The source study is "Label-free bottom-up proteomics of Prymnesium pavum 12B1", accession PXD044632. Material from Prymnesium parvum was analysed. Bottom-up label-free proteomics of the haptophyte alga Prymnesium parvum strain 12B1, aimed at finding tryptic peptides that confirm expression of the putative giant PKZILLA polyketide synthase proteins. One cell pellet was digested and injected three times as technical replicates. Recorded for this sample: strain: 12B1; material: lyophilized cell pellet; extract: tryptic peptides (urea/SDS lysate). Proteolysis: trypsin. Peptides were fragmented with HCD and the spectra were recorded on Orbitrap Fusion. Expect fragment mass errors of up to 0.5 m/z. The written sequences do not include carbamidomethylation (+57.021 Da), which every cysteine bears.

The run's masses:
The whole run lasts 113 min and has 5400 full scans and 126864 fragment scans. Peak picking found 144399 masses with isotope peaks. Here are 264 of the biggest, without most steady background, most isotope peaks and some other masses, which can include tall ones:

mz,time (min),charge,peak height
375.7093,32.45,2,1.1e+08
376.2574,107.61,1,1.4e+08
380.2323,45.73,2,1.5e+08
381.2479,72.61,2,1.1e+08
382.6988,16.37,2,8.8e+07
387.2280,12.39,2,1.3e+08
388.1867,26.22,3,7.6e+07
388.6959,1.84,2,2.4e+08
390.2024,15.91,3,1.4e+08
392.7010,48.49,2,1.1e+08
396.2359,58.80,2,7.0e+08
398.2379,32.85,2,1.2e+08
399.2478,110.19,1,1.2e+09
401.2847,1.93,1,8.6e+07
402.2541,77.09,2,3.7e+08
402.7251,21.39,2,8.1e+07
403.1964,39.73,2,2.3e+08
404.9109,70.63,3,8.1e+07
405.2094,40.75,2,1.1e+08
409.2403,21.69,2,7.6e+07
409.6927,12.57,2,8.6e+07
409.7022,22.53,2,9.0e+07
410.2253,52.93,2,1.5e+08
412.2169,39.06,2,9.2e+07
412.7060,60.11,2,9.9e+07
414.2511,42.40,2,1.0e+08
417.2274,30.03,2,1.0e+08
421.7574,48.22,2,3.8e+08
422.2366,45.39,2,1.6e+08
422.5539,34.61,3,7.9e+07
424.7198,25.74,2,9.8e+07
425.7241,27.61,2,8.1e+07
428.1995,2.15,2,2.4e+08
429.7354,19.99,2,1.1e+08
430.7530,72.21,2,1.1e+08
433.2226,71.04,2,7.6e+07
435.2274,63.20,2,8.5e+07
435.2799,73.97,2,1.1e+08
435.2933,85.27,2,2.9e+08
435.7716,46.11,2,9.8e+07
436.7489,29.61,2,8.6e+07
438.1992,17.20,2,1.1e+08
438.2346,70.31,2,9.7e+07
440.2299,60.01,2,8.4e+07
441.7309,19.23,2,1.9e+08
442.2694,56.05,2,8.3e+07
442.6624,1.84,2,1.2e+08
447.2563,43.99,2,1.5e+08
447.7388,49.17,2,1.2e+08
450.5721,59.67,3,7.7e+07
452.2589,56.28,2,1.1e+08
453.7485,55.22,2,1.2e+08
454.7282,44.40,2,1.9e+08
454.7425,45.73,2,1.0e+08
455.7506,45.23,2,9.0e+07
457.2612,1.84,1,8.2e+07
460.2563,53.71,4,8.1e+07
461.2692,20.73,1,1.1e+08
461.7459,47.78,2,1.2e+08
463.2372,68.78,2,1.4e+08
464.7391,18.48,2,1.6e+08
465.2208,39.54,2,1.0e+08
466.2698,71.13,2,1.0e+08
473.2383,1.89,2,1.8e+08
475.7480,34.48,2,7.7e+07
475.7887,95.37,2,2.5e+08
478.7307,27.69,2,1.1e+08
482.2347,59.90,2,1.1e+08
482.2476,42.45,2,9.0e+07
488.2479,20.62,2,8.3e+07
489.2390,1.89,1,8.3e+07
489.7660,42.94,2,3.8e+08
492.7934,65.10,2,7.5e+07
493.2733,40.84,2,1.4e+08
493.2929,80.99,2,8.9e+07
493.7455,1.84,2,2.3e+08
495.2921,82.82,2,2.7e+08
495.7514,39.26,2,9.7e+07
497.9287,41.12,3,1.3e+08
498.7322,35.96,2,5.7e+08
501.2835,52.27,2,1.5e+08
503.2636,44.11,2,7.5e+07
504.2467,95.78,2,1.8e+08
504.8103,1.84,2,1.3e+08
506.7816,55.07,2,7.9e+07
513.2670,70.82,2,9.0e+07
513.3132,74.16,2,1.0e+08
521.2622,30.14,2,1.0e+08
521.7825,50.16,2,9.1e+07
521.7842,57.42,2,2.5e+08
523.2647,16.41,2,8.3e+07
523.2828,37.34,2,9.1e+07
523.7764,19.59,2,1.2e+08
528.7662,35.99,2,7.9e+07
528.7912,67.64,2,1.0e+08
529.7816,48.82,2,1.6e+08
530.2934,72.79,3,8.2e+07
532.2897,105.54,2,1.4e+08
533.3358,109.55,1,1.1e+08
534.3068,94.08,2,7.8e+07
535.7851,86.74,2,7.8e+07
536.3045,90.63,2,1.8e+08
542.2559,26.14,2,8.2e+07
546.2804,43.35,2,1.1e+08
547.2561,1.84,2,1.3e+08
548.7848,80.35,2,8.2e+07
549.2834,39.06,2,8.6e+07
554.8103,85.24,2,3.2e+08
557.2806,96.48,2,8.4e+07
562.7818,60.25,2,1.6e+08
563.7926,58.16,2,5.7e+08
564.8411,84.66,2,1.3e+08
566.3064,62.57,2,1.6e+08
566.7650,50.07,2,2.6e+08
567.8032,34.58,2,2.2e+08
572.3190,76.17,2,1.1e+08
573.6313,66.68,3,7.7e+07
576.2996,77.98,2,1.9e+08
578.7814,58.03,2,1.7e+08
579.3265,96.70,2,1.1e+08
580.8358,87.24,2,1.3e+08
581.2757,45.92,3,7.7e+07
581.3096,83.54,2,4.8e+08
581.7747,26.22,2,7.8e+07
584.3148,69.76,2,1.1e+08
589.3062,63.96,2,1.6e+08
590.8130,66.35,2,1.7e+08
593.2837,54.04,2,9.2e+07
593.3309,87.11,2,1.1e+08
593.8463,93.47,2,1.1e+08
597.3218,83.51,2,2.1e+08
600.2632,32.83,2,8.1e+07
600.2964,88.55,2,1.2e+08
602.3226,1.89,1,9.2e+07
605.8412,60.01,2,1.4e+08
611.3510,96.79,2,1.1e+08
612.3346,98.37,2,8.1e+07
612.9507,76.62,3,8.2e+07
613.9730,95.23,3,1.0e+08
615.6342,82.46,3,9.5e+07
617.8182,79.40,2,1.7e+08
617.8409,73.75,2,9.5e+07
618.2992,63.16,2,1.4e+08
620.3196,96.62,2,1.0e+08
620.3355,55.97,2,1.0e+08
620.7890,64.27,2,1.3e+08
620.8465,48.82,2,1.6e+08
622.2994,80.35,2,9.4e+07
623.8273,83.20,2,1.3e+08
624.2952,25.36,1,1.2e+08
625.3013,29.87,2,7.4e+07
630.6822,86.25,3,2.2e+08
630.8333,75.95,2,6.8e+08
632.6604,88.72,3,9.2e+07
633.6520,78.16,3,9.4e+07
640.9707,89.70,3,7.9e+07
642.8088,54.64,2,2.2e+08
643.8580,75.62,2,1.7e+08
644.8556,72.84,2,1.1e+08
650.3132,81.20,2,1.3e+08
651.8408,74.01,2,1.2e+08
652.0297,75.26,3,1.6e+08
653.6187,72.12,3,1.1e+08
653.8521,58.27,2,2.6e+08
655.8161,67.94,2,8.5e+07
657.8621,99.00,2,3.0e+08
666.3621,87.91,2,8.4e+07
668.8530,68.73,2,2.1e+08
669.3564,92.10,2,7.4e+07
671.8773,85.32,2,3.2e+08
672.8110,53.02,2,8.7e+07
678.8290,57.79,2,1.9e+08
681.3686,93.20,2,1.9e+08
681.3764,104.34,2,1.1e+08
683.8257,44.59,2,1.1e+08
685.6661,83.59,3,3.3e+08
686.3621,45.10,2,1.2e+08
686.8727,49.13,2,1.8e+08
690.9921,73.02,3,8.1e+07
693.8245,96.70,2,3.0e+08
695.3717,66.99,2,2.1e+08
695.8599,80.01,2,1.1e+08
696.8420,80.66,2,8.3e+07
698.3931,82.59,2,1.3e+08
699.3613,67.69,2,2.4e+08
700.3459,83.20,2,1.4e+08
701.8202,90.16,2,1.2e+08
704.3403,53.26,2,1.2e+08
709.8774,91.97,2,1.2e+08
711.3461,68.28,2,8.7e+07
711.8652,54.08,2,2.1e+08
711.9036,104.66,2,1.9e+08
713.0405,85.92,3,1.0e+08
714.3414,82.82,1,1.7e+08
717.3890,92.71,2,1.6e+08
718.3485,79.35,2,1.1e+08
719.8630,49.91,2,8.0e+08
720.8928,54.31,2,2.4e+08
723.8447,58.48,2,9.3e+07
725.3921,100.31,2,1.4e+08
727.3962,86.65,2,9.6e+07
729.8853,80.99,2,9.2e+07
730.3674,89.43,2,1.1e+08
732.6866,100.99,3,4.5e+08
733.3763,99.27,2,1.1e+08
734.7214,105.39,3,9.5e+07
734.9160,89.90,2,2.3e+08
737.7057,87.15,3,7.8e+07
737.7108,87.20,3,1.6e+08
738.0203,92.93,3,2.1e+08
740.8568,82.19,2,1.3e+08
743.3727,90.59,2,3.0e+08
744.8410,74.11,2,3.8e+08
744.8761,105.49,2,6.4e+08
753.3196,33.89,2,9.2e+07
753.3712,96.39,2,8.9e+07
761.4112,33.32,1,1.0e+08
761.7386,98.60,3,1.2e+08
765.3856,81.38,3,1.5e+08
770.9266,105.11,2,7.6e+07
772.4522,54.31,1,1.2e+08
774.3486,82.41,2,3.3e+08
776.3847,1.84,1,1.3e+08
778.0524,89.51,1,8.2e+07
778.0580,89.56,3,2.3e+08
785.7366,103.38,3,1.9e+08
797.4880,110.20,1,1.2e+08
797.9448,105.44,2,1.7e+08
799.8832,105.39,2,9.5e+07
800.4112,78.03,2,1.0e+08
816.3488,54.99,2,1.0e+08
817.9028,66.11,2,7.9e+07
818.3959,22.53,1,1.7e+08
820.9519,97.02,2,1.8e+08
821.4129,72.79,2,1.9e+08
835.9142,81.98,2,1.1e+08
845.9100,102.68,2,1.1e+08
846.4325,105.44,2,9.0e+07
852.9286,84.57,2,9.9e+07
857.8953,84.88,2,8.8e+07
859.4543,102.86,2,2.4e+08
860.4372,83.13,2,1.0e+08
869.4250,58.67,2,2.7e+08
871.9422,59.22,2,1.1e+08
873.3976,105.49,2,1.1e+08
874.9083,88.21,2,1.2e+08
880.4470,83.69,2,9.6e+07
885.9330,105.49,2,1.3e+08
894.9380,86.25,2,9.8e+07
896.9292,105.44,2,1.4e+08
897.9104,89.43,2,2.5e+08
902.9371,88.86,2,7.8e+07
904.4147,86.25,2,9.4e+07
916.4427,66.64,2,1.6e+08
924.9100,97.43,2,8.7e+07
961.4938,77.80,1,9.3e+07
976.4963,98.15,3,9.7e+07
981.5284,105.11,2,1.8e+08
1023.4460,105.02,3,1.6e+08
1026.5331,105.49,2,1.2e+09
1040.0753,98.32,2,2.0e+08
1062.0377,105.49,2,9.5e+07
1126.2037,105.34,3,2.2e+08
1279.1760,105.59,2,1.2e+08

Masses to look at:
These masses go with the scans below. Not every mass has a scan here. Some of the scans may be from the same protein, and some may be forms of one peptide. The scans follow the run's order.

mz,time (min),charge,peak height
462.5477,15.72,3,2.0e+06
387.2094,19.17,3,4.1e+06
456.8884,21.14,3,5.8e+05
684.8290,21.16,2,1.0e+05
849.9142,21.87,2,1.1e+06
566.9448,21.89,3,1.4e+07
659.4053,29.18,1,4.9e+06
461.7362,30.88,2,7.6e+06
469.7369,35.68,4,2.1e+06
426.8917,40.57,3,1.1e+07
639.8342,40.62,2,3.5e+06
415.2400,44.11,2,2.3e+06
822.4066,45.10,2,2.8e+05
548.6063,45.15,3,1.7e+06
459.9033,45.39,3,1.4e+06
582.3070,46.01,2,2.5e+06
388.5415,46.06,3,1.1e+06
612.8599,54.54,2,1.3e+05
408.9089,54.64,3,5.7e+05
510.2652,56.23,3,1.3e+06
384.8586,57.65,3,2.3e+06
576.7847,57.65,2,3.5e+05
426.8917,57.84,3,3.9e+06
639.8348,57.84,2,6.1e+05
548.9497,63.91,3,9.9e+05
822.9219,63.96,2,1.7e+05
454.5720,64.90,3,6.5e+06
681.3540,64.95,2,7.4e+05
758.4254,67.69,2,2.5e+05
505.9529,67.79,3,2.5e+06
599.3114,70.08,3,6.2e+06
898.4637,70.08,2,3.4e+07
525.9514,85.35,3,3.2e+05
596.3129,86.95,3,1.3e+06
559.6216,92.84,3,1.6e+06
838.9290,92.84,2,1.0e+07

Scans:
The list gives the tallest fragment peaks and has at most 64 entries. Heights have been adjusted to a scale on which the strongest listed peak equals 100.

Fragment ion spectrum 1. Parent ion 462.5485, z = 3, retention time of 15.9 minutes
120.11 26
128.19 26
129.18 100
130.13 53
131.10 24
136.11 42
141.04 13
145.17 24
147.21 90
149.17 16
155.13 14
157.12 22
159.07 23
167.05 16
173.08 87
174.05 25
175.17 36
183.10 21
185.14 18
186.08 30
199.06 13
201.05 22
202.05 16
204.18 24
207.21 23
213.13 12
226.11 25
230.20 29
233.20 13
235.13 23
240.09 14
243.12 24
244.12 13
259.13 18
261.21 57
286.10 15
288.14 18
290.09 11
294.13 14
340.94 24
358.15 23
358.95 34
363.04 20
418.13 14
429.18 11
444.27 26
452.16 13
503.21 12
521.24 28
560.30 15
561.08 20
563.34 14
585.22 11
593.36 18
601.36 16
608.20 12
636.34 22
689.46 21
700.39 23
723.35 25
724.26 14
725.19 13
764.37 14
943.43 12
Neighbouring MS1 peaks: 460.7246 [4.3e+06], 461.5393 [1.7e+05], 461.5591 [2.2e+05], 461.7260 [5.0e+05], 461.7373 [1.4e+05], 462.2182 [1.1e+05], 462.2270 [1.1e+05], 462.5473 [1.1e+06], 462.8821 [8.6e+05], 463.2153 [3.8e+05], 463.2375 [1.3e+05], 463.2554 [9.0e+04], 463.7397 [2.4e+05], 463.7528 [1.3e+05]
Fragment matches: imm F = 120.11 | y1-H2O = 129.18 | y1 = 147.21 | a2 = 173.08 | b2-H2O = 183.10 | b2 = 201.05 | a3 = 230.20 | b3-H2O = 240.09 | y2 = 294.13 | b10^2 = 503.21 | y5 = 585.22 | y11^2 = 593.36 | y6 = 700.39 | y8 = 943.43
Suggested sequence: VTGGQDKDGFSM(ox)K
How sure: fairly high
Other candidates: none close
From: 40S ribosomal protein S6 (AB1Y20_010605, A0AB34IP16)

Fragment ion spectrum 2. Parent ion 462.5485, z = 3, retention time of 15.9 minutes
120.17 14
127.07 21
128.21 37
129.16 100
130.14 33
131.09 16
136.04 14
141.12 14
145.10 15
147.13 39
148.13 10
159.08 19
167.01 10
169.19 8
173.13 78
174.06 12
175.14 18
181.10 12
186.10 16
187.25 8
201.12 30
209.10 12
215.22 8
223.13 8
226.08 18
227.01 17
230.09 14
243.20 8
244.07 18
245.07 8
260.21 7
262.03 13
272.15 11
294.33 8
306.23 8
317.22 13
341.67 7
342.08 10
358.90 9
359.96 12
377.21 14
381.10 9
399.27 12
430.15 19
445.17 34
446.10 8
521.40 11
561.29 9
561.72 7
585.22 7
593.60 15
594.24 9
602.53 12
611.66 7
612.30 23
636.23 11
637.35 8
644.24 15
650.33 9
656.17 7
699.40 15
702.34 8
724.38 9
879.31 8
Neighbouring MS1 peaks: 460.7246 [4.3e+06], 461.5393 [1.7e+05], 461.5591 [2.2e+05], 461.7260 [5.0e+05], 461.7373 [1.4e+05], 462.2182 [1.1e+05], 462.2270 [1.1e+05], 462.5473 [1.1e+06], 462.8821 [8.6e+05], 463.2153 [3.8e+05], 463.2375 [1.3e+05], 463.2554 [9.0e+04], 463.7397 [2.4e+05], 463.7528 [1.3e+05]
The same precursor as scan 1 and at about the same time. Shared peaks include that scan's b2, y1, y2, y5 and y11^2.
Fragment matches: imm F = 120.17 | y1-H2O = 129.16 | y1 = 147.13 | a2 = 173.13 | b2 = 201.12 | a3 = 230.09 | y2 = 294.33 | y6-H2O^2 = 341.67 | y3 = 381.10 | y5 = 585.22 | y11^2 = 593.60 | y12^2 = 644.24
Suggested sequence: VTGGQDKDGFSM(ox)K
How sure: medium
Other candidates: IFVSFCASDDPK [very low]
The evidence is split between these peptides.
From: 40S ribosomal protein S6 (AB1Y20_010605, A0AB34IP16), if the peptide is right

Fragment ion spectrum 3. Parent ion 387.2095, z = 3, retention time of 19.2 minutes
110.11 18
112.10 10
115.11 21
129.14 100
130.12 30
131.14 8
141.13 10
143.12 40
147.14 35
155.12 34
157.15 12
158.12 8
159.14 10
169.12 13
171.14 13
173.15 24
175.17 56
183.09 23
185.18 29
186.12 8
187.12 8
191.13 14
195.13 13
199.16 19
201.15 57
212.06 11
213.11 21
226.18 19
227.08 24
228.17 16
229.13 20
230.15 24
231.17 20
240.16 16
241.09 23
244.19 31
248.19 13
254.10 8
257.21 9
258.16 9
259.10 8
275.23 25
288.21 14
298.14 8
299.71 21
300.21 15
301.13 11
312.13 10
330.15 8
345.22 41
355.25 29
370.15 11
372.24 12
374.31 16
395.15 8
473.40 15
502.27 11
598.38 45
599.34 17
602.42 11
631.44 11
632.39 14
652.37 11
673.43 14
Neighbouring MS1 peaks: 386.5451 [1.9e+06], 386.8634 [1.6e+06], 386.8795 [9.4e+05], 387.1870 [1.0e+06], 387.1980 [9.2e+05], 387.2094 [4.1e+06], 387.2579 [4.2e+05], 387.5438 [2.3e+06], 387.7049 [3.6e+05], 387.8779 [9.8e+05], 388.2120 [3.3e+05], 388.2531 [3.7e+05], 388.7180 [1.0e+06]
Fragment matches: y1-H2O = 157.15 | y1 = 175.17 | a2 = 201.15 | b2 = 229.13 | b3 = 300.21 | y3 = 345.22 | y8^2 = 395.15
Suggested sequence: VEAARSSGGVAR
How sure: very low
Other candidates: none close
From: Serine aminopeptidase S33 domain-containing protein (AB1Y20_015548, A0AB34K0V6), if the peptide is right

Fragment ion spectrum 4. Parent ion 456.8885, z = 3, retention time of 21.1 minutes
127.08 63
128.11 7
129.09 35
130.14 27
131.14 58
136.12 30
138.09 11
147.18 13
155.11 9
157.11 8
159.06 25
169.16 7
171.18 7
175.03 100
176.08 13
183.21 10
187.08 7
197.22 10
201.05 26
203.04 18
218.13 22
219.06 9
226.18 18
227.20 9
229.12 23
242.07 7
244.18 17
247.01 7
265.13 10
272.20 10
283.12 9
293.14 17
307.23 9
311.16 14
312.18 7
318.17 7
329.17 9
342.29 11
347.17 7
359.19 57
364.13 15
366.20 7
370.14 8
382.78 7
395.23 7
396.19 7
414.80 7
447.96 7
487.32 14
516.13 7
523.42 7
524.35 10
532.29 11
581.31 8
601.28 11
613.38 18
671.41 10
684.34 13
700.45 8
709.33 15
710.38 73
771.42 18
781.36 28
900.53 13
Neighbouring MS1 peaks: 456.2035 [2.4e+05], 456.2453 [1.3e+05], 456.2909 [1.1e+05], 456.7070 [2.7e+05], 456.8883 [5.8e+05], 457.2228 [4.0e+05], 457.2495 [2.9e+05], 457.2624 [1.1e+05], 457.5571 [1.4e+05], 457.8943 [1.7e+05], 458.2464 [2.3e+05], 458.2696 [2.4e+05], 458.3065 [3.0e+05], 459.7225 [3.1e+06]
Fragment matches: a2 = 131.14 | imm Y = 136.12 | y1-H2O = 157.11 | b2 = 159.06 | y1 = 175.03 | y4^2 or y2-H2O = 244.18 | y3 = 359.19 | y4 = 487.32 | y9-H2O^2 = 523.42 | y9^2 = 532.29 | y5 = 601.28 | y6 = 700.45 | y7 = 771.42 | y8 = 900.53
Suggested sequence: SAM(ox)YEAVNKPSR
How sure: high
Other candidates: none close
From: TauD/TfdA-like domain-containing protein (AB1Y20_009314, A0AB34K0D8)

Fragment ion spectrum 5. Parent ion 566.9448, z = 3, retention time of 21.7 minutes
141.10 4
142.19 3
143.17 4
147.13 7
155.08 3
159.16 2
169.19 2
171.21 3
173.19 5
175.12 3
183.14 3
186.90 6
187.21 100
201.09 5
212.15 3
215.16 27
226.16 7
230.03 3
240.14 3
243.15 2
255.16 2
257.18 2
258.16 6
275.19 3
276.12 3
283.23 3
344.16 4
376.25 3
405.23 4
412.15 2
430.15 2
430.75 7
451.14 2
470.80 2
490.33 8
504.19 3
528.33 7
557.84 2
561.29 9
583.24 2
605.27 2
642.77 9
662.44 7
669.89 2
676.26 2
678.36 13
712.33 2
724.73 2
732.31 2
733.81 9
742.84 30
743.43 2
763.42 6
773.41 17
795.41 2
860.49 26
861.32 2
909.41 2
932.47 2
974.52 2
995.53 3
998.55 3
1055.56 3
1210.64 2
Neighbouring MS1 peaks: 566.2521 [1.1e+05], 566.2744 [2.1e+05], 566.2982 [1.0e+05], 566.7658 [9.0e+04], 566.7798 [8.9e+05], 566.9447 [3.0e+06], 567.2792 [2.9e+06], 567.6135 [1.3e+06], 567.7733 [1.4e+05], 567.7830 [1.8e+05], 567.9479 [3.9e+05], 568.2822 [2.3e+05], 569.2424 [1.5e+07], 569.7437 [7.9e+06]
Fragment matches: y1 = 147.13 | a2 = 187.21 | b2 = 215.16 | y2-H2O = 257.18 | y2-NH3 = 258.16 | y2 = 275.19 | b3 = 344.16 | y3 = 376.25 | y4 = 490.33 | y10^2 = 528.33 | prec-H2O^3 = 561.29 | y13^2 = 642.77 | b14^2 = 662.44 | y14^2 = 678.36 | y15-H2O^2 = 733.81 | y15^2 = 742.84 | y7 = 773.41 | y9 = 998.55 | y10 = 1055.56
Suggested sequence: TLEAGGDGPKPADNTQK
How sure: high
Other candidates: none close
From: Uncharacterized protein (AB1Y20_002008, A0AB34JA13)

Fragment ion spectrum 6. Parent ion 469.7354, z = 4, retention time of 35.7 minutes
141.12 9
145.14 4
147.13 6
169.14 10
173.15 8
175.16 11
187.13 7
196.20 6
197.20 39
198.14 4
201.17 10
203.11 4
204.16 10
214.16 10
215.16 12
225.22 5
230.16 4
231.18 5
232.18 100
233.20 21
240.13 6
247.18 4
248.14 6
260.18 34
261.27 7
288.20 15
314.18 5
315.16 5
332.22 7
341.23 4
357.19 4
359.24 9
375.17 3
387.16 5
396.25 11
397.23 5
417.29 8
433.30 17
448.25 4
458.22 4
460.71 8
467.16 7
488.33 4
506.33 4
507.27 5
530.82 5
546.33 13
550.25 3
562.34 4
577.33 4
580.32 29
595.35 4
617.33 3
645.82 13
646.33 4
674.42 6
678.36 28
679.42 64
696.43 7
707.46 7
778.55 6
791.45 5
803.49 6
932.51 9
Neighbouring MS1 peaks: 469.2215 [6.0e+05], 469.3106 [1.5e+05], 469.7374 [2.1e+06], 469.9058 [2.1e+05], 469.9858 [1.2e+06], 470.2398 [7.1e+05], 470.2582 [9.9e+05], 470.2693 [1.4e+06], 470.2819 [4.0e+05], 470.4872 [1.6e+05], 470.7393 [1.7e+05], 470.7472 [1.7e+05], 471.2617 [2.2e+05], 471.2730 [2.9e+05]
Fragment matches: y1 = 175.16 | a2 = 214.16 | y2 = 288.20 | b4-H2O = 396.25 | y3 = 417.29 | y8^2 = 530.82 | y4 = 546.33 | y9^2 = 595.35 | y10^2 = 645.82 | y5 = 674.42 | y11^2 = 696.43 | y6 = 803.49 | y7 = 932.51
Suggested sequence: QIGDATTEKEEKEELR
How sure: high
Other candidates: none close
From: a variant or close relative of Uncharacterized protein (AB1Y20_016824, A0AB34ICF7)

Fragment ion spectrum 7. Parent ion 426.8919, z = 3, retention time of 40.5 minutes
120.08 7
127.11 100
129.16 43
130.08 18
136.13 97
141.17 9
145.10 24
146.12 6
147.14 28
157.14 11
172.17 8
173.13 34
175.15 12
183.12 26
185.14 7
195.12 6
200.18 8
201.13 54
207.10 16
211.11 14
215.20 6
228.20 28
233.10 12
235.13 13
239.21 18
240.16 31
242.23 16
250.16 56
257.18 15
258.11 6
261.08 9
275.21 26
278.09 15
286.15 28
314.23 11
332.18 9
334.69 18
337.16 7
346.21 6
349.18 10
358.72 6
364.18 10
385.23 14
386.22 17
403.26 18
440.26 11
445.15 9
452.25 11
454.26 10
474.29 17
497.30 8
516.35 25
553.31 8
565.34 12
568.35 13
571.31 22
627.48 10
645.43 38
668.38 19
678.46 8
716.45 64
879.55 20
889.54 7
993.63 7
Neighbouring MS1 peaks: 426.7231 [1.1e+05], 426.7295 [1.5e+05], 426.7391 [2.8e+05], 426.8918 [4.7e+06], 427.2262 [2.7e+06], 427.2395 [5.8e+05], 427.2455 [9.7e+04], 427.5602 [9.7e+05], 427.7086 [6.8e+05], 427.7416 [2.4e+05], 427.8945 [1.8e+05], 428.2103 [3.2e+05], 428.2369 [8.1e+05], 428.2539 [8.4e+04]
Fragment matches: y1-H2O = 129.16 | imm Y = 136.13 | a2 = 145.10 | y1 = 147.14 | b2 = 173.13 | y2-H2O = 257.18 | y2 = 275.21 | b3 = 286.15 | y5-H2O^2 = 314.23 | y8^3 = 332.18 | y6^2 = 358.72 | y3-NH3 = 386.22 | y3 = 403.26 | y7^2 = 440.26 | y8^2 = 497.30 | y4 = 516.35 | y5 = 645.43 | y6 = 716.45 | y7 = 879.55 | y8 = 993.63
Suggested sequence: GDLNYAEIQKK
How sure: high
Other candidates: none close
From: ADF-H domain-containing protein (AB1Y20_012498, A0AB34ILJ6)

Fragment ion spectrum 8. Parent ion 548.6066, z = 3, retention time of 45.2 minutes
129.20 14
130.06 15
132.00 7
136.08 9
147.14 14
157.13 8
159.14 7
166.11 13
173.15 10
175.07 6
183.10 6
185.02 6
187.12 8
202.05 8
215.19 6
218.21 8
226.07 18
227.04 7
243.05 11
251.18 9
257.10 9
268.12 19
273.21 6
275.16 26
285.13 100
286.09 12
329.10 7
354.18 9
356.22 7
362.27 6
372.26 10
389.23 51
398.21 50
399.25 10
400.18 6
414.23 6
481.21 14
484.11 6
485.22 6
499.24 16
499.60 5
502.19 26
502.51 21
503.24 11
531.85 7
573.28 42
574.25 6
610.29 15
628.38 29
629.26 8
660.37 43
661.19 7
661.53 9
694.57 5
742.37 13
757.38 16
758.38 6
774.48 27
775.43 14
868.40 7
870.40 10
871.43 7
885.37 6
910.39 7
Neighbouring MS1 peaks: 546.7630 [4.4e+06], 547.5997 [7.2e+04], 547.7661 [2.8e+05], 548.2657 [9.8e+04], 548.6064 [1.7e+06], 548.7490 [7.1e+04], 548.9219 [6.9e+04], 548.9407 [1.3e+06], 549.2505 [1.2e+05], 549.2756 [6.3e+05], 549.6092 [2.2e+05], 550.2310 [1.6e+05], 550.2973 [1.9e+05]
Fragment matches: y1-NH3 = 130.06 | y1 = 147.14 | y2 = 218.21 | a2 = 257.10 | y3 = 275.16 | b2 = 285.13 | y4 = 389.23 | b3 = 398.21 | b3 isotope = 399.25 | b4-H2O = 481.21 | b4 = 499.24 | y5 = 502.19 | y6 or y11^2 = 573.28 | b5-H2O = 610.29 | b5 or b11^2 = 628.38 | y7 = 660.37 | y7 isotope = 661.19 | b6 = 742.37 | y8-NH3 = 757.38 | y8-NH3 isotope = 758.38 | y8 = 774.48 | y8 isotope = 775.43 | b7 = 870.40 | b7 isotope = 871.43
Suggested sequence: FHITENQNSAINGAK
How sure: high
Other candidates: none close
From: Fimbrin (AB1Y20_003342, A0AB34JAL3)

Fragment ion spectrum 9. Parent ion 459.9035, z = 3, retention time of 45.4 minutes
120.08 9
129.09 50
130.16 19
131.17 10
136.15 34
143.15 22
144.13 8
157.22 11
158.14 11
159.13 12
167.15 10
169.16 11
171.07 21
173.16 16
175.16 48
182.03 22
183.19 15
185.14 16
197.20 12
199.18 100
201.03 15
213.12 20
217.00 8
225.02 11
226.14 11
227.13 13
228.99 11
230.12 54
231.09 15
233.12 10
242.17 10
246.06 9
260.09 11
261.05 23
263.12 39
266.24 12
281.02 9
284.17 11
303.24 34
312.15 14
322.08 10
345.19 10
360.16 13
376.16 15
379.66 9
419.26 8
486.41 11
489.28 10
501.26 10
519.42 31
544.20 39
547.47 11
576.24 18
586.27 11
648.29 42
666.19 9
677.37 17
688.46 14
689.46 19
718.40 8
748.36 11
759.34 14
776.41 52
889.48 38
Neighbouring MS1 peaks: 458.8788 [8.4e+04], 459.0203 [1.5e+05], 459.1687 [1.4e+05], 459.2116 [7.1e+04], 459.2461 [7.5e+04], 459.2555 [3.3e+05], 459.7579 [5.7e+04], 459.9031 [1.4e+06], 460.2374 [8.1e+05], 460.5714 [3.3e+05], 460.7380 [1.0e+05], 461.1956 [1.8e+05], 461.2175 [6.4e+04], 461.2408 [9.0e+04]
Fragment matches: y1 = 175.16 | a2 = 199.18 | b2 = 227.13 | y2 = 303.24 | b4 = 489.28 | y4-H2O = 501.26 | y9^2 = 576.24 | y5 = 648.29 | y6 = 776.41 | y7 = 889.48
Suggested sequence: LLDM(ox)LQESEKR
How sure: high
Other candidates: none close
From: a variant or close relative of Uncharacterized protein (AB1Y20_016824, A0AB34ICF7)

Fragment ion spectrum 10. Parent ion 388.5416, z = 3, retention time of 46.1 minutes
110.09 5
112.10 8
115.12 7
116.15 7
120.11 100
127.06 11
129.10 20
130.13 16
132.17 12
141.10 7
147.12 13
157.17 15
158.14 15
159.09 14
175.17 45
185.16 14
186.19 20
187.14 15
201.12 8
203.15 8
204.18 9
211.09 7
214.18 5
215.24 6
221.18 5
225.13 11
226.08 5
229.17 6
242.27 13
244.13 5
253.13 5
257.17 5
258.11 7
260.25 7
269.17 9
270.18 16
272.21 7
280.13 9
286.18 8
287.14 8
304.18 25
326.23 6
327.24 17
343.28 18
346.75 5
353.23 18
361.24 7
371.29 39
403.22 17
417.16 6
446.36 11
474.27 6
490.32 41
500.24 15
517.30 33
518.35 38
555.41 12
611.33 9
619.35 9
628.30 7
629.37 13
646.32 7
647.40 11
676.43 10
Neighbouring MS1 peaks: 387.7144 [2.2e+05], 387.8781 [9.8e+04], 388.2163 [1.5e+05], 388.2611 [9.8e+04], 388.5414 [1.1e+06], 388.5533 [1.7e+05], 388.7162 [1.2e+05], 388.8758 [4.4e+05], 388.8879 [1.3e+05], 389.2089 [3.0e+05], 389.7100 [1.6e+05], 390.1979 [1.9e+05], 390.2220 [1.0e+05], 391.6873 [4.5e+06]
Fragment matches: imm F = 120.11 | a1 = 129.10 | y1-H2O = 157.17 | y1-NH3 = 158.14 | y1 = 175.17 | b3^2 = 186.19 | a2 = 242.27 | b2 = 270.18 | y2-H2O = 286.18 | y2 = 304.18 | a3 = 343.28 | b3-H2O = 353.23 | b3 = 371.29 | y3 = 403.22 | y4-NH3 or b4-H2O = 500.24 | y4 = 517.30 | b4 = 518.35 | y5-H2O = 628.30 | y5 = 646.32 | b5 = 647.40
Suggested sequence: RLTFENVER
How sure: high
Other candidates: none close
From: Uncharacterized protein (AB1Y20_002008, A0AB34JA13)

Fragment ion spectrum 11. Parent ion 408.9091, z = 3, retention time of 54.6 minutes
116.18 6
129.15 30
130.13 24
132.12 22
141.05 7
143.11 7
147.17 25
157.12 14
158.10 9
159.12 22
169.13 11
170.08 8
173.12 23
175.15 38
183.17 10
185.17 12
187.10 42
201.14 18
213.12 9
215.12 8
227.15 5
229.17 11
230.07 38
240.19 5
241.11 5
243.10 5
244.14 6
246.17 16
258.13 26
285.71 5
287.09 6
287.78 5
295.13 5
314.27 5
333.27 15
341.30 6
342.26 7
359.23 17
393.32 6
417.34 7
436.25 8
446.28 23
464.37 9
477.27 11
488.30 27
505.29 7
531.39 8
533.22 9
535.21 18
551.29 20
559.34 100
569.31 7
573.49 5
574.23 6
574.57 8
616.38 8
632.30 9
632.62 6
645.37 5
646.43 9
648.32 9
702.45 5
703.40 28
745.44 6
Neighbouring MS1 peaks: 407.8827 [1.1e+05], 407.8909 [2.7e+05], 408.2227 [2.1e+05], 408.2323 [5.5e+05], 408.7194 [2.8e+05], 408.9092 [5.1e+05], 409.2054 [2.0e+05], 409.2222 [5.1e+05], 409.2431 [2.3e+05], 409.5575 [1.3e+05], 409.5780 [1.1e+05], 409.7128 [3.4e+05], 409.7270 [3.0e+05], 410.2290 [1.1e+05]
Fragment matches: y1-H2O = 129.15 | y1 = 147.17 | a2 = 201.14 | b2 = 229.17 | y2 = 246.17 | y3 = 333.27 | b4-H2O = 436.25 | y4 = 446.28 | b5-H2O = 551.29 | y5 = 559.34 | b5 = 569.31 | b6-H2O = 648.32
Suggested sequence: EVKPDPLLSVK
How sure: high
Other candidates: none close
From: PDZ domain-containing protein (AB1Y20_007777, A0AB34IV88)

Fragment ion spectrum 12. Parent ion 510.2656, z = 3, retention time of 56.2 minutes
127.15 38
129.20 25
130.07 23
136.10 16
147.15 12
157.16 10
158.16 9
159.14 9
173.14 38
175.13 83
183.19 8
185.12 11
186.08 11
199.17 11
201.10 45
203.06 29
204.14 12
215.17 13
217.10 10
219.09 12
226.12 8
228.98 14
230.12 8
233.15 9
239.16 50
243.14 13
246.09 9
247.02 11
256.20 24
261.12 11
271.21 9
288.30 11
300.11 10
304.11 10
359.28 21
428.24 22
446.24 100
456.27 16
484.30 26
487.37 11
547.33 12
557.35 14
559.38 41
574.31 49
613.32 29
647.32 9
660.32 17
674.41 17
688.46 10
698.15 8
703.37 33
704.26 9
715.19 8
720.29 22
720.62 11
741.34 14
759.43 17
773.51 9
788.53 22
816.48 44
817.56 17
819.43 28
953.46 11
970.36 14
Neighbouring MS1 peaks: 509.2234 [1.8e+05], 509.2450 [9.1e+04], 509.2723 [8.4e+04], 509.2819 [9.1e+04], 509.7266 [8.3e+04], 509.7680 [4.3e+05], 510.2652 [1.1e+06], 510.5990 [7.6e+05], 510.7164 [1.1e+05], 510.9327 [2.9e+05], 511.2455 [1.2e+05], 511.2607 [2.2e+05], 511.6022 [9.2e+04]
Fragment matches: y1-H2O = 157.16 | y1 = 175.13 | b2-NH3 = 239.16 | b2 = 256.20 | y2-NH3 = 271.21 | y2 = 288.30 | y3 = 359.28 | b7^2 or y4-H2O = 428.24 | y4 = 446.24 | a4 = 456.27 | b4 = 484.30 | y5 = 559.38 | b5 = 613.32 | y6 = 674.41 | b6 = 741.34 | y7 = 788.53
Suggested sequence: VRPMEQNDLSALR
How sure: high
Other candidates: none close
From: Acetoacetate--CoA ligase (AB1Y20_007478, A0AB34IV47)

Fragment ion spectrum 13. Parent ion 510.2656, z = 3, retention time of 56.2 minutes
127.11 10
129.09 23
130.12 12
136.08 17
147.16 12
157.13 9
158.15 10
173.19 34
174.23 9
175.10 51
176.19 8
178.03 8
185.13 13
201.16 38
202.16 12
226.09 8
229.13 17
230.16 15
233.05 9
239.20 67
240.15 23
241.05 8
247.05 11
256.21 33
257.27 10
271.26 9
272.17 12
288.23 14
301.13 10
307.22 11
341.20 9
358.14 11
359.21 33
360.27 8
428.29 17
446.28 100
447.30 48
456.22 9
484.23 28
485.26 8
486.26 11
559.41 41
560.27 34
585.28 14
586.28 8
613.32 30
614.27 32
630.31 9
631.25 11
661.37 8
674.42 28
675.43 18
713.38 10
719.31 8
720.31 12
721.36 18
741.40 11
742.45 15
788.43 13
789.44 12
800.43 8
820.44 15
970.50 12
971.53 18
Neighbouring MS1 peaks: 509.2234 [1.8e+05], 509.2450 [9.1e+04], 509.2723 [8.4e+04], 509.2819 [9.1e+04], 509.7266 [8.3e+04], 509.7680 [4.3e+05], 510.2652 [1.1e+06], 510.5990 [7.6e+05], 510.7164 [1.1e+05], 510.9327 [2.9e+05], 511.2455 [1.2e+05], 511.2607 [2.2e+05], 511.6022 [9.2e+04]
Same precursor as scan 12 and at about the same time. Shared peaks include that scan's b6, y1, y2, y3, y4, y5, y6 and y7.
Fragment matches: y1-H2O = 157.13 | y1 = 175.10 | b2-NH3 = 239.20 | b2 = 256.21 | y2 = 288.23 | b5^2 = 307.22 | y3-H2O = 341.20 | y3 = 359.21 | y3 isotope = 360.27 | b7^2 or y4-H2O = 428.29 | y4 = 446.28 | b4 = 484.23 | b4 isotope = 485.26 | y5 = 559.41 | b5 = 613.32 | y6 = 674.42 | b6 = 741.40 | y7 = 788.43 | b8 = 970.50
Suggested sequence: VRPMEQNDLSALR
How sure: high
Other candidates: none close
From: Acetoacetate--CoA ligase (AB1Y20_007478, A0AB34IV47)

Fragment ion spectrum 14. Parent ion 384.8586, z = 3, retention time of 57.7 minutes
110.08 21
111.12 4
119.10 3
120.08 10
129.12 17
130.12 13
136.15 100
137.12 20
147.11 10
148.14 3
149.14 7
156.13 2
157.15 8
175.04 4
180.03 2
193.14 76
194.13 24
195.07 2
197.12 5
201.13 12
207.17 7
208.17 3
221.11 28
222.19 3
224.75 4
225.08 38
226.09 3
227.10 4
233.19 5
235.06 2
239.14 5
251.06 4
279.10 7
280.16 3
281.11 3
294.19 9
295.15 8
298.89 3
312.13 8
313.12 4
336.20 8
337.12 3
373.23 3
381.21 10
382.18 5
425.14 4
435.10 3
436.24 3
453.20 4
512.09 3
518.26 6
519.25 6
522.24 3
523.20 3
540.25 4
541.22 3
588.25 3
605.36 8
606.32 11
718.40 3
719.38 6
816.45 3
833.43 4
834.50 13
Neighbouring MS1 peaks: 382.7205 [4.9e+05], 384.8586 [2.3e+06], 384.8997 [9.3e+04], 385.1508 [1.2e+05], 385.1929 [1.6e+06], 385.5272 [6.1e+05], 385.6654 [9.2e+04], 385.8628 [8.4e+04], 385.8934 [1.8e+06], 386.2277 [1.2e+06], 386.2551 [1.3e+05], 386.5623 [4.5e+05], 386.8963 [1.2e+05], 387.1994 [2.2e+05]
Fragment matches: imm H = 110.08 | imm F = 120.08 | a2 or y1-H2O = 129.12 | imm Y = 136.15 | y1 = 147.11 | b2 = 157.15 | y2 = 294.19 | y3 = 381.21 | b4 = 435.10 | y4 = 518.26 | y5 = 605.36 | y6 = 718.40 | y7 = 833.43
Suggested sequence: VGYDLSHSFK
How sure: high
Other candidates: none close
From: Uncharacterized protein (AB1Y20_005542, A0AB34J629)

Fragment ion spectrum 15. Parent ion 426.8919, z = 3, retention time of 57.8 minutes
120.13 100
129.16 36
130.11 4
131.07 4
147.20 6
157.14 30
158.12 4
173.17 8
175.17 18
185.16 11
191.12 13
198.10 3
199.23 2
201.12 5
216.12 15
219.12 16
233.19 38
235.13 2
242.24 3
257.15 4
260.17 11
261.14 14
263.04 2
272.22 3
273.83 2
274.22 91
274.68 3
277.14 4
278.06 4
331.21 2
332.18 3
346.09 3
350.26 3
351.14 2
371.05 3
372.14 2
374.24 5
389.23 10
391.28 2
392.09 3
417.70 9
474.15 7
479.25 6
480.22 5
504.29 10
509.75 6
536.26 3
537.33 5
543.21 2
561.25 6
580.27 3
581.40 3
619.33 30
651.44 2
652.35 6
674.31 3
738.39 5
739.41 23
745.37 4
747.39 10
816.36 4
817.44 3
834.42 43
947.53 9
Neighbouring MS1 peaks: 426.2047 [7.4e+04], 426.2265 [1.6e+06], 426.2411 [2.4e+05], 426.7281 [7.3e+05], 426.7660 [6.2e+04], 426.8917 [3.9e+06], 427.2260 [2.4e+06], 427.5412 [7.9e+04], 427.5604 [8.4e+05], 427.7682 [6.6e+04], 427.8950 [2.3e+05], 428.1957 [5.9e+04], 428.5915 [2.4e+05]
Fragment matches: imm F = 120.13 | y1-H2O = 157.14 | y1 = 175.17 | a2 = 233.19 | y2-NH3 = 257.15 | b2 = 261.14 | y2 = 274.22 | b3 = 332.18 | y6^2 = 374.24 | y3 = 389.23 | y7^2 = 417.70 | y4 = 504.29 | y9^2 = 509.75 | y5 = 619.33 | y6 = 747.39 | y7 = 834.42 | y8 = 947.53
Suggested sequence: LFALSKDDDVR
How sure: high
Other candidates: none close
From: 40S ribosomal protein S6 (AB1Y20_010605, A0AB34IP16)

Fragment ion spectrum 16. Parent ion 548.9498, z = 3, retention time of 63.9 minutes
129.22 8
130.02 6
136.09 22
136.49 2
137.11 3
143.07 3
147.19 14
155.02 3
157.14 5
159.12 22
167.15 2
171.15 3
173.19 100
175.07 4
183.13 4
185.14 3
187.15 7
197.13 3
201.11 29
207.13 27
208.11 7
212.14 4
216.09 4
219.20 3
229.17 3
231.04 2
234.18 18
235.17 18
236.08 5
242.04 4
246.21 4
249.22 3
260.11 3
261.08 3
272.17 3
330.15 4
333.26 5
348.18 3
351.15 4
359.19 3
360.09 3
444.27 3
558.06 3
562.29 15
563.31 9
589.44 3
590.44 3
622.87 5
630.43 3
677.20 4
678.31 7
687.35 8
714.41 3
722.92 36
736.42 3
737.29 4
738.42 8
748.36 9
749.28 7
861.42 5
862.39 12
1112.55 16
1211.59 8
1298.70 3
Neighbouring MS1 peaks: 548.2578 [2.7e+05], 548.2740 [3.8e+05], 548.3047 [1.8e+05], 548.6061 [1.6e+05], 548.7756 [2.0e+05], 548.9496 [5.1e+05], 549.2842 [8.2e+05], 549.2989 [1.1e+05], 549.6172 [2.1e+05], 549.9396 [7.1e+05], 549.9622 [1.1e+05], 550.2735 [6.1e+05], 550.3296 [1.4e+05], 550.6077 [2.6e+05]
Fragment matches: y1-H2O = 129.22 | y1 = 147.19 | y3^2 = 167.15 | a2 = 173.19 | b2-H2O = 183.13 | b2 = 201.11 | y2-H2O = 216.09 | y2 = 234.18 | b3 = 272.17 | y3 = 333.26 | y11^2 = 622.87 | y6 = 630.43 | y12^2 = 687.35 | y13^2 = 722.92 | b10 = 1112.55
Suggested sequence: SIAEELDRTPAEVSK
How sure: high
Other candidates: none close
From: DNA damage-binding protein 1 (AB1Y20_023502, A0AB34JEM3)

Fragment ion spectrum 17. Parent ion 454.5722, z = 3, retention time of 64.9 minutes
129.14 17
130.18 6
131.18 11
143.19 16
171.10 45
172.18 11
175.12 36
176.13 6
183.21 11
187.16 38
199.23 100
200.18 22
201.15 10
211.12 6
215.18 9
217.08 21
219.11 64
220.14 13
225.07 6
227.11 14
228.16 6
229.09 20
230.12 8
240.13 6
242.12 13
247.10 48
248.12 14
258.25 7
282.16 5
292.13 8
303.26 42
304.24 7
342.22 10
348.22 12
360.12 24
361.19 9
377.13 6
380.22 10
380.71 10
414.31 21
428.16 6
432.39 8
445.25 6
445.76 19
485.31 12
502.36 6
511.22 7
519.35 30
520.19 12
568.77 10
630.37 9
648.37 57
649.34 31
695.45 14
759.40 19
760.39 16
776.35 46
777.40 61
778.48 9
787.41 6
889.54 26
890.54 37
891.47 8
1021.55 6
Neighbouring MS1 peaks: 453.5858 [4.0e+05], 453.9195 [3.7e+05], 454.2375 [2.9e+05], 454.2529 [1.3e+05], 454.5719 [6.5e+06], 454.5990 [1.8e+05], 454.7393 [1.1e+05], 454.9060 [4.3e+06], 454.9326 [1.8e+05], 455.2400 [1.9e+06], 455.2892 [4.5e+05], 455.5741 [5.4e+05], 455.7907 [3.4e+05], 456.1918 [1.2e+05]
Compared with scan 9, this peptide measures about 15.99 Da lighter. Recurring here: scan 9's b2, y1, y2, y5, y6 and y7.
Fragment matches: y1 = 175.12 | a2 = 199.23 | y5^3 or y3^2 = 217.08 | b2 = 227.11 | y2 = 303.26 | b3 = 342.22 | y3-H2O = 414.31 | y3 = 432.39 | y4 = 519.35 | y4 isotope = 520.19 | y9^2 = 568.77 | y5-H2O = 630.37 | y5 = 648.37 | y5 isotope = 649.34 | y6-NH3 = 759.40 | y6 = 776.35 | y7 = 889.54
Suggested sequence: LLDMLQESEKR
How sure: high
Other candidates: none close
From: a variant or close relative of Uncharacterized protein (AB1Y20_016824, A0AB34ICF7)

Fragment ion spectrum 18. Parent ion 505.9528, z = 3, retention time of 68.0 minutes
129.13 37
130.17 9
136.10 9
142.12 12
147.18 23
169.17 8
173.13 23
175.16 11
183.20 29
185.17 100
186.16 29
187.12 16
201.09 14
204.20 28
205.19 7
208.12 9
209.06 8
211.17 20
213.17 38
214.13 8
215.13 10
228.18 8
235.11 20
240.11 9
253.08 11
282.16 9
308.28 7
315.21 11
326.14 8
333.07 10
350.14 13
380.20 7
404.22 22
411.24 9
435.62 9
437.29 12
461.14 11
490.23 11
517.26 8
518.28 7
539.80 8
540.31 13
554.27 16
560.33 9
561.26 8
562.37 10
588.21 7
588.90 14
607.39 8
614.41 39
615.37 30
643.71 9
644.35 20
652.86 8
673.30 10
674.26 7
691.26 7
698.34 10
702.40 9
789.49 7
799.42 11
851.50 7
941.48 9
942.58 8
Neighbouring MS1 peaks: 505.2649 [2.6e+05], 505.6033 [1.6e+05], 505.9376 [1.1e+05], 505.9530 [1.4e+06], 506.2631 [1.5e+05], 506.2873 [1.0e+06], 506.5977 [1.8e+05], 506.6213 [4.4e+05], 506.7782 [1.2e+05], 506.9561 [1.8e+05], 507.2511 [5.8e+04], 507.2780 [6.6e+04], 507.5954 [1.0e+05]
Fragment matches: y1-H2O = 129.13 | y1 = 147.18 | a2 = 185.17 | y2 = 204.20 | b2 = 213.17 | y3-H2O = 315.21 | y4 = 404.22 | y12^3 = 435.62 | y5 = 517.26 | y10^2 = 539.80 | y6 = 614.41 | b7 = 789.49 | y9 = 941.48
Suggested sequence: IVQPHDVLPIAEGK
How sure: high
Other candidates: none close
From: TIR domain-containing protein (AB1Y20_014232, A0AB34IFM4)

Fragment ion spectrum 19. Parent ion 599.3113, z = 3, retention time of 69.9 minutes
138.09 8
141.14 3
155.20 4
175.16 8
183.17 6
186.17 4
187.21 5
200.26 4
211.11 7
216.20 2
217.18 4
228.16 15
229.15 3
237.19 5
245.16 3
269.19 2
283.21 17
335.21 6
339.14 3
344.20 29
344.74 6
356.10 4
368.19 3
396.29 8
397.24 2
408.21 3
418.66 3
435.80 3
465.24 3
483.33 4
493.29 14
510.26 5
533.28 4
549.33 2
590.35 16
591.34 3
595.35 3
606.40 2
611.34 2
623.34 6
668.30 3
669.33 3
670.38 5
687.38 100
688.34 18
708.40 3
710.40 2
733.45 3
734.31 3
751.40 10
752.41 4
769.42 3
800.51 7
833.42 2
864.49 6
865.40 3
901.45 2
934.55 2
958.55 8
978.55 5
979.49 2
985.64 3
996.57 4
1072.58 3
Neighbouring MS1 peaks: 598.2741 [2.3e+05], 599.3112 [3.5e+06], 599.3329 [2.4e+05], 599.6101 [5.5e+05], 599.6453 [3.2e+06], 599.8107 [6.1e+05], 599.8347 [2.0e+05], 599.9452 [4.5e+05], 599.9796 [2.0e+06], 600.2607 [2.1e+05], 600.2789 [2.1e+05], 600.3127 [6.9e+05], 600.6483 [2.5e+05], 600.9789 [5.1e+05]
Fragment matches: y1 = 175.16 | a2 = 200.26 | b2-NH3 = 211.11 | b2 = 228.16 | y6^2 = 344.20 | b5-NH3 = 493.29 | b5 = 510.26 | y4 = 533.28 | y5 = 590.35 | y5 isotope = 591.34 | b6-NH3 = 606.40 | b6 = 623.34 | y6-NH3 = 670.38 | y6 = 687.38 | y6 isotope = 688.34 | b7 = 710.40 | y7 = 800.51 | y8 = 901.45 | y9 = 958.55 | b10-H2O = 978.55 | b10 = 996.57
Suggested sequence: INPGQLSQGTLPGTQER
How sure: high
Other candidates: none close
From: DUF6815 domain-containing protein (AB1Y20_002247, A0AB34J8L2)

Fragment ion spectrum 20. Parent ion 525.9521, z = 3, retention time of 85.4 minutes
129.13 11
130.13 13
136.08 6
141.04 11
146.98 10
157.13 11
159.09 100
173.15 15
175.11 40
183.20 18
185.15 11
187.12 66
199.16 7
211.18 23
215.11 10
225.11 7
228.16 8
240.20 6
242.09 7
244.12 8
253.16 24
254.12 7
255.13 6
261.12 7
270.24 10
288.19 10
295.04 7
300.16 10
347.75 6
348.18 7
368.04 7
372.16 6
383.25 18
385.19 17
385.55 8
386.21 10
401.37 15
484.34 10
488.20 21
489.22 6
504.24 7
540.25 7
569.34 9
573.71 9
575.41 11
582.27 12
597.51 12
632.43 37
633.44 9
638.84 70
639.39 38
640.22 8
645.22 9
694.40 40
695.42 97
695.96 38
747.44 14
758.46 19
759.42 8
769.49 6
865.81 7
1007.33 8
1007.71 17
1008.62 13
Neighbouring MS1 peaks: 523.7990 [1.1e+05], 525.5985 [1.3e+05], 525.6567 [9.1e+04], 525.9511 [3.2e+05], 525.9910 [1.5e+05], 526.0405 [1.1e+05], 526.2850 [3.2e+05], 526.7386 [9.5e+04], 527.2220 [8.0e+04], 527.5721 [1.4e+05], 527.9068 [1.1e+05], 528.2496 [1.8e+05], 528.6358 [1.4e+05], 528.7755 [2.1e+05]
Fragment matches: imm Y = 136.08 | y1-H2O = 157.13 | a2 = 159.09 | y1 = 175.11 | b2 = 187.12 | y2-H2O = 270.24 | y2 or y5^2 = 288.19 | b3 = 300.16 | y3 = 401.37 | y9^2 = 504.24 | b5 = 569.34 | y5 = 575.41 | y10^2 = 582.27 | y6 = 632.43 | y6 isotope = 633.44 | y11^2 = 638.84 | b12^2 = 645.22 | y12^2 = 695.42 | y7 = 747.44
Suggested sequence: DALLRPYDGSSLLR
How sure: high
Other candidates: none close
From: Sulfatase N-terminal domain-containing protein (AB1Y20_017051, A0AB34IBI5)

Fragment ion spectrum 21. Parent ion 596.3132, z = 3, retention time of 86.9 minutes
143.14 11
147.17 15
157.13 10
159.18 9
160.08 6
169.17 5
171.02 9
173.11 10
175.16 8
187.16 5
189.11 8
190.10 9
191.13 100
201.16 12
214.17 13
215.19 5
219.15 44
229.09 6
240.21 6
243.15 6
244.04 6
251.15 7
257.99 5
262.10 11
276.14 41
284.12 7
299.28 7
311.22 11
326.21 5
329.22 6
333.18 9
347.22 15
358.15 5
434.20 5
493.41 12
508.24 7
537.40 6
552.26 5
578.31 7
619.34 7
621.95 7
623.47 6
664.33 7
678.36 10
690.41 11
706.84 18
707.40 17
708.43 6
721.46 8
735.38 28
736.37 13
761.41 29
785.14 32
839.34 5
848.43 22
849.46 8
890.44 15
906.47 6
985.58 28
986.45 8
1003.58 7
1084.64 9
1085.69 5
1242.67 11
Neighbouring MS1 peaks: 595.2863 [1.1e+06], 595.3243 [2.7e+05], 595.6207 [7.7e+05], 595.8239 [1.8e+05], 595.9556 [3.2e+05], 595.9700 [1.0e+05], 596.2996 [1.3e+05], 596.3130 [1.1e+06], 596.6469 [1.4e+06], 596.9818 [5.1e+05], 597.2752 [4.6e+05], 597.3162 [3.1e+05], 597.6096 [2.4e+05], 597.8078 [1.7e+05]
Fragment matches: y1 = 147.17 | a2 = 191.13 | b2-H2O = 201.16 | b2 = 219.15 | y2 = 262.10 | b3 = 276.14 | a4 = 347.22 | y4 = 434.20 | y9^2 = 493.41 | y11^2 = 578.31 | y12^2 = 621.95 | y6 = 664.33 | y13^2 = 678.36 | y14^2 = 706.84 | y7 = 735.38 | y7 isotope = 736.37 | y16^2 = 785.14 | y8 = 848.43 | y8 isotope = 849.46 | y9 = 985.58 | y9 isotope = 986.45 | y10 = 1084.64 | y10 isotope = 1085.69 | y12 = 1242.67
Suggested sequence: AFGVGLSAVHIAETATDK
How sure: high
Other candidates: none close
From: xanthine dehydrogenase (AB1Y20_010508, A0AB34ISG0)

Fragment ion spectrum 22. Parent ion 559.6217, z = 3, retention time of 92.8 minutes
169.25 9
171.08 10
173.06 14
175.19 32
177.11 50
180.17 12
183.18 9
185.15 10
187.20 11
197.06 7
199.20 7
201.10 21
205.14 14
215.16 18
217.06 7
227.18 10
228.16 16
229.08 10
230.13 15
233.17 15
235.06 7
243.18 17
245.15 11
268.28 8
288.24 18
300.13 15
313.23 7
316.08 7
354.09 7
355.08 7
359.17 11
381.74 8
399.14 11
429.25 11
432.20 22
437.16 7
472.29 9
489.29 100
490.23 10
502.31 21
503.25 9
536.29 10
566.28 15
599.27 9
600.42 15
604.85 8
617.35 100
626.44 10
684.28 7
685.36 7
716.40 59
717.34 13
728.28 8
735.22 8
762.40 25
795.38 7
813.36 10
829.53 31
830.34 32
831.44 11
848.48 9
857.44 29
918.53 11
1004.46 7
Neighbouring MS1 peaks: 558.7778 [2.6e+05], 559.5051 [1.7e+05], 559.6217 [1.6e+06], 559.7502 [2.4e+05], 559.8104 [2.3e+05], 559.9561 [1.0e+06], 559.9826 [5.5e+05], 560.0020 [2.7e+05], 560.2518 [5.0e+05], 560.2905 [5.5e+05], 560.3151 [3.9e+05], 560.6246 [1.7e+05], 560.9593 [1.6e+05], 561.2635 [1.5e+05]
Fragment matches: y1 = 175.19 | a2 = 177.11 | b2-H2O = 187.20 | b2 = 205.14 | y5^2 = 245.15 | y2 = 288.24 | y4 = 432.20 | y5 = 489.29 | y5 isotope = 490.23 | y6 = 617.35 | y7 = 716.40 | b7 = 735.22 | y8 = 829.53 | b8 = 848.48
Suggested sequence: GFNDEATILVQGGSLR
How sure: high
Other candidates: none close
From: Uncharacterized protein (AB1Y20_003827, A0AB34J8D8)

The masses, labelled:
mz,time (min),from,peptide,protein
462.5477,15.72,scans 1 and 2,VTGGQDKDGFSM(ox)K,40S ribosomal protein S6 (A0AB34IP16)
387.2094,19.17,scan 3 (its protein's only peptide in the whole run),VEAARSSGGVAR (only a guess),"Serine aminopeptidase S33 domain-containing protein (A0AB34K0V6), if the peptide is right (rests on one peptide)"
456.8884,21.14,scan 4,SAM(ox)YEAVNKPSR,TauD/TfdA-like domain-containing protein (A0AB34K0D8)
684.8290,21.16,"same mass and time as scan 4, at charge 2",SAM(ox)YEAVNKPSR,TauD/TfdA-like domain-containing protein (A0AB34K0D8)
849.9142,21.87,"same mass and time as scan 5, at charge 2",TLEAGGDGPKPADNTQK,Uncharacterized protein (A0AB34JA13)
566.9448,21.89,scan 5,TLEAGGDGPKPADNTQK,Uncharacterized protein (A0AB34JA13)
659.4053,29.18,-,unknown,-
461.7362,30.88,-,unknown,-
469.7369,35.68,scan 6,QIGDATTEKEEKEELR,a variant or close relative of Uncharacterized protein (A0AB34ICF7)
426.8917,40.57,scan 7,GDLNYAEIQKK,ADF-H domain-containing protein (A0AB34ILJ6)
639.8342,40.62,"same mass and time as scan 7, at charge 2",GDLNYAEIQKK,ADF-H domain-containing protein (A0AB34ILJ6)
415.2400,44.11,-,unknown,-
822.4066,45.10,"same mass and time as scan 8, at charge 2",FHITENQNSAINGAK,Fimbrin (A0AB34JAL3)
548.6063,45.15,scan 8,FHITENQNSAINGAK,Fimbrin (A0AB34JAL3)
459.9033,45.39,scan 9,LLDM(ox)LQESEKR,a variant or close relative of Uncharacterized protein (A0AB34ICF7)
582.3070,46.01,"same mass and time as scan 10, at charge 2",RLTFENVER,Uncharacterized protein (A0AB34JA13)
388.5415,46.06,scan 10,RLTFENVER,Uncharacterized protein (A0AB34JA13)
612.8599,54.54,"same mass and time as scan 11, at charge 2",EVKPDPLLSVK,PDZ domain-containing protein (A0AB34IV88)
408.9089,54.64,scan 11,EVKPDPLLSVK,PDZ domain-containing protein (A0AB34IV88)
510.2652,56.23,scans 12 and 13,VRPMEQNDLSALR,Acetoacetate--CoA ligase (A0AB34IV47)
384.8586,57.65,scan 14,VGYDLSHSFK,Uncharacterized protein (A0AB34J629)
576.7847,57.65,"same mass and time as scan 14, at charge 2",VGYDLSHSFK,Uncharacterized protein (A0AB34J629)
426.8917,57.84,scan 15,LFALSKDDDVR,40S ribosomal protein S6 (A0AB34IP16)
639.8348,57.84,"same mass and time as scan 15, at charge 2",LFALSKDDDVR,40S ribosomal protein S6 (A0AB34IP16)
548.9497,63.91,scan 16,SIAEELDRTPAEVSK,DNA damage-binding protein 1 (A0AB34JEM3)
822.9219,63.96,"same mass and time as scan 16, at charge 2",SIAEELDRTPAEVSK,DNA damage-binding protein 1 (A0AB34JEM3)
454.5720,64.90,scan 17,LLDMLQESEKR,a variant or close relative of Uncharacterized protein (A0AB34ICF7)
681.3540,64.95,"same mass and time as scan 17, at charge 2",LLDMLQESEKR,a variant or close relative of Uncharacterized protein (A0AB34ICF7)
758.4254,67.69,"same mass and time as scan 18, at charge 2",IVQPHDVLPIAEGK,TIR domain-containing protein (A0AB34IFM4)
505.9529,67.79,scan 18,IVQPHDVLPIAEGK,TIR domain-containing protein (A0AB34IFM4)
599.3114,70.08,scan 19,INPGQLSQGTLPGTQER,DUF6815 domain-containing protein (A0AB34J8L2)
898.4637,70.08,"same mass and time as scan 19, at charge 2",INPGQLSQGTLPGTQER,DUF6815 domain-containing protein (A0AB34J8L2)
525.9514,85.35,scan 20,DALLRPYDGSSLLR,Sulfatase N-terminal domain-containing protein (A0AB34IBI5)
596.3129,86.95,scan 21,AFGVGLSAVHIAETATDK,xanthine dehydrogenase (A0AB34ISG0)
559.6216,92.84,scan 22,GFNDEATILVQGGSLR,Uncharacterized protein (A0AB34J8D8)
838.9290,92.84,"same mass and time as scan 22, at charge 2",GFNDEATILVQGGSLR,Uncharacterized protein (A0AB34J8D8)

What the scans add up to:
- Scans 1 and 15: 2 peptides of 40S ribosomal protein S6 (AB1Y20_010605, A0AB34IP16). These scans cover residues 52-64 and 146-156 of its 246 residues. Scan 2 may belong here too.
- Scans 5 and 10: 2 peptides of Uncharacterized protein (AB1Y20_002008, A0AB34JA13). These scans cover residues 114-122 and 198-214 of its 230 residues.
- Scans 6, 9 and 17: 2 peptides of Uncharacterized protein (AB1Y20_016824, A0AB34ICF7) or of its close relatives.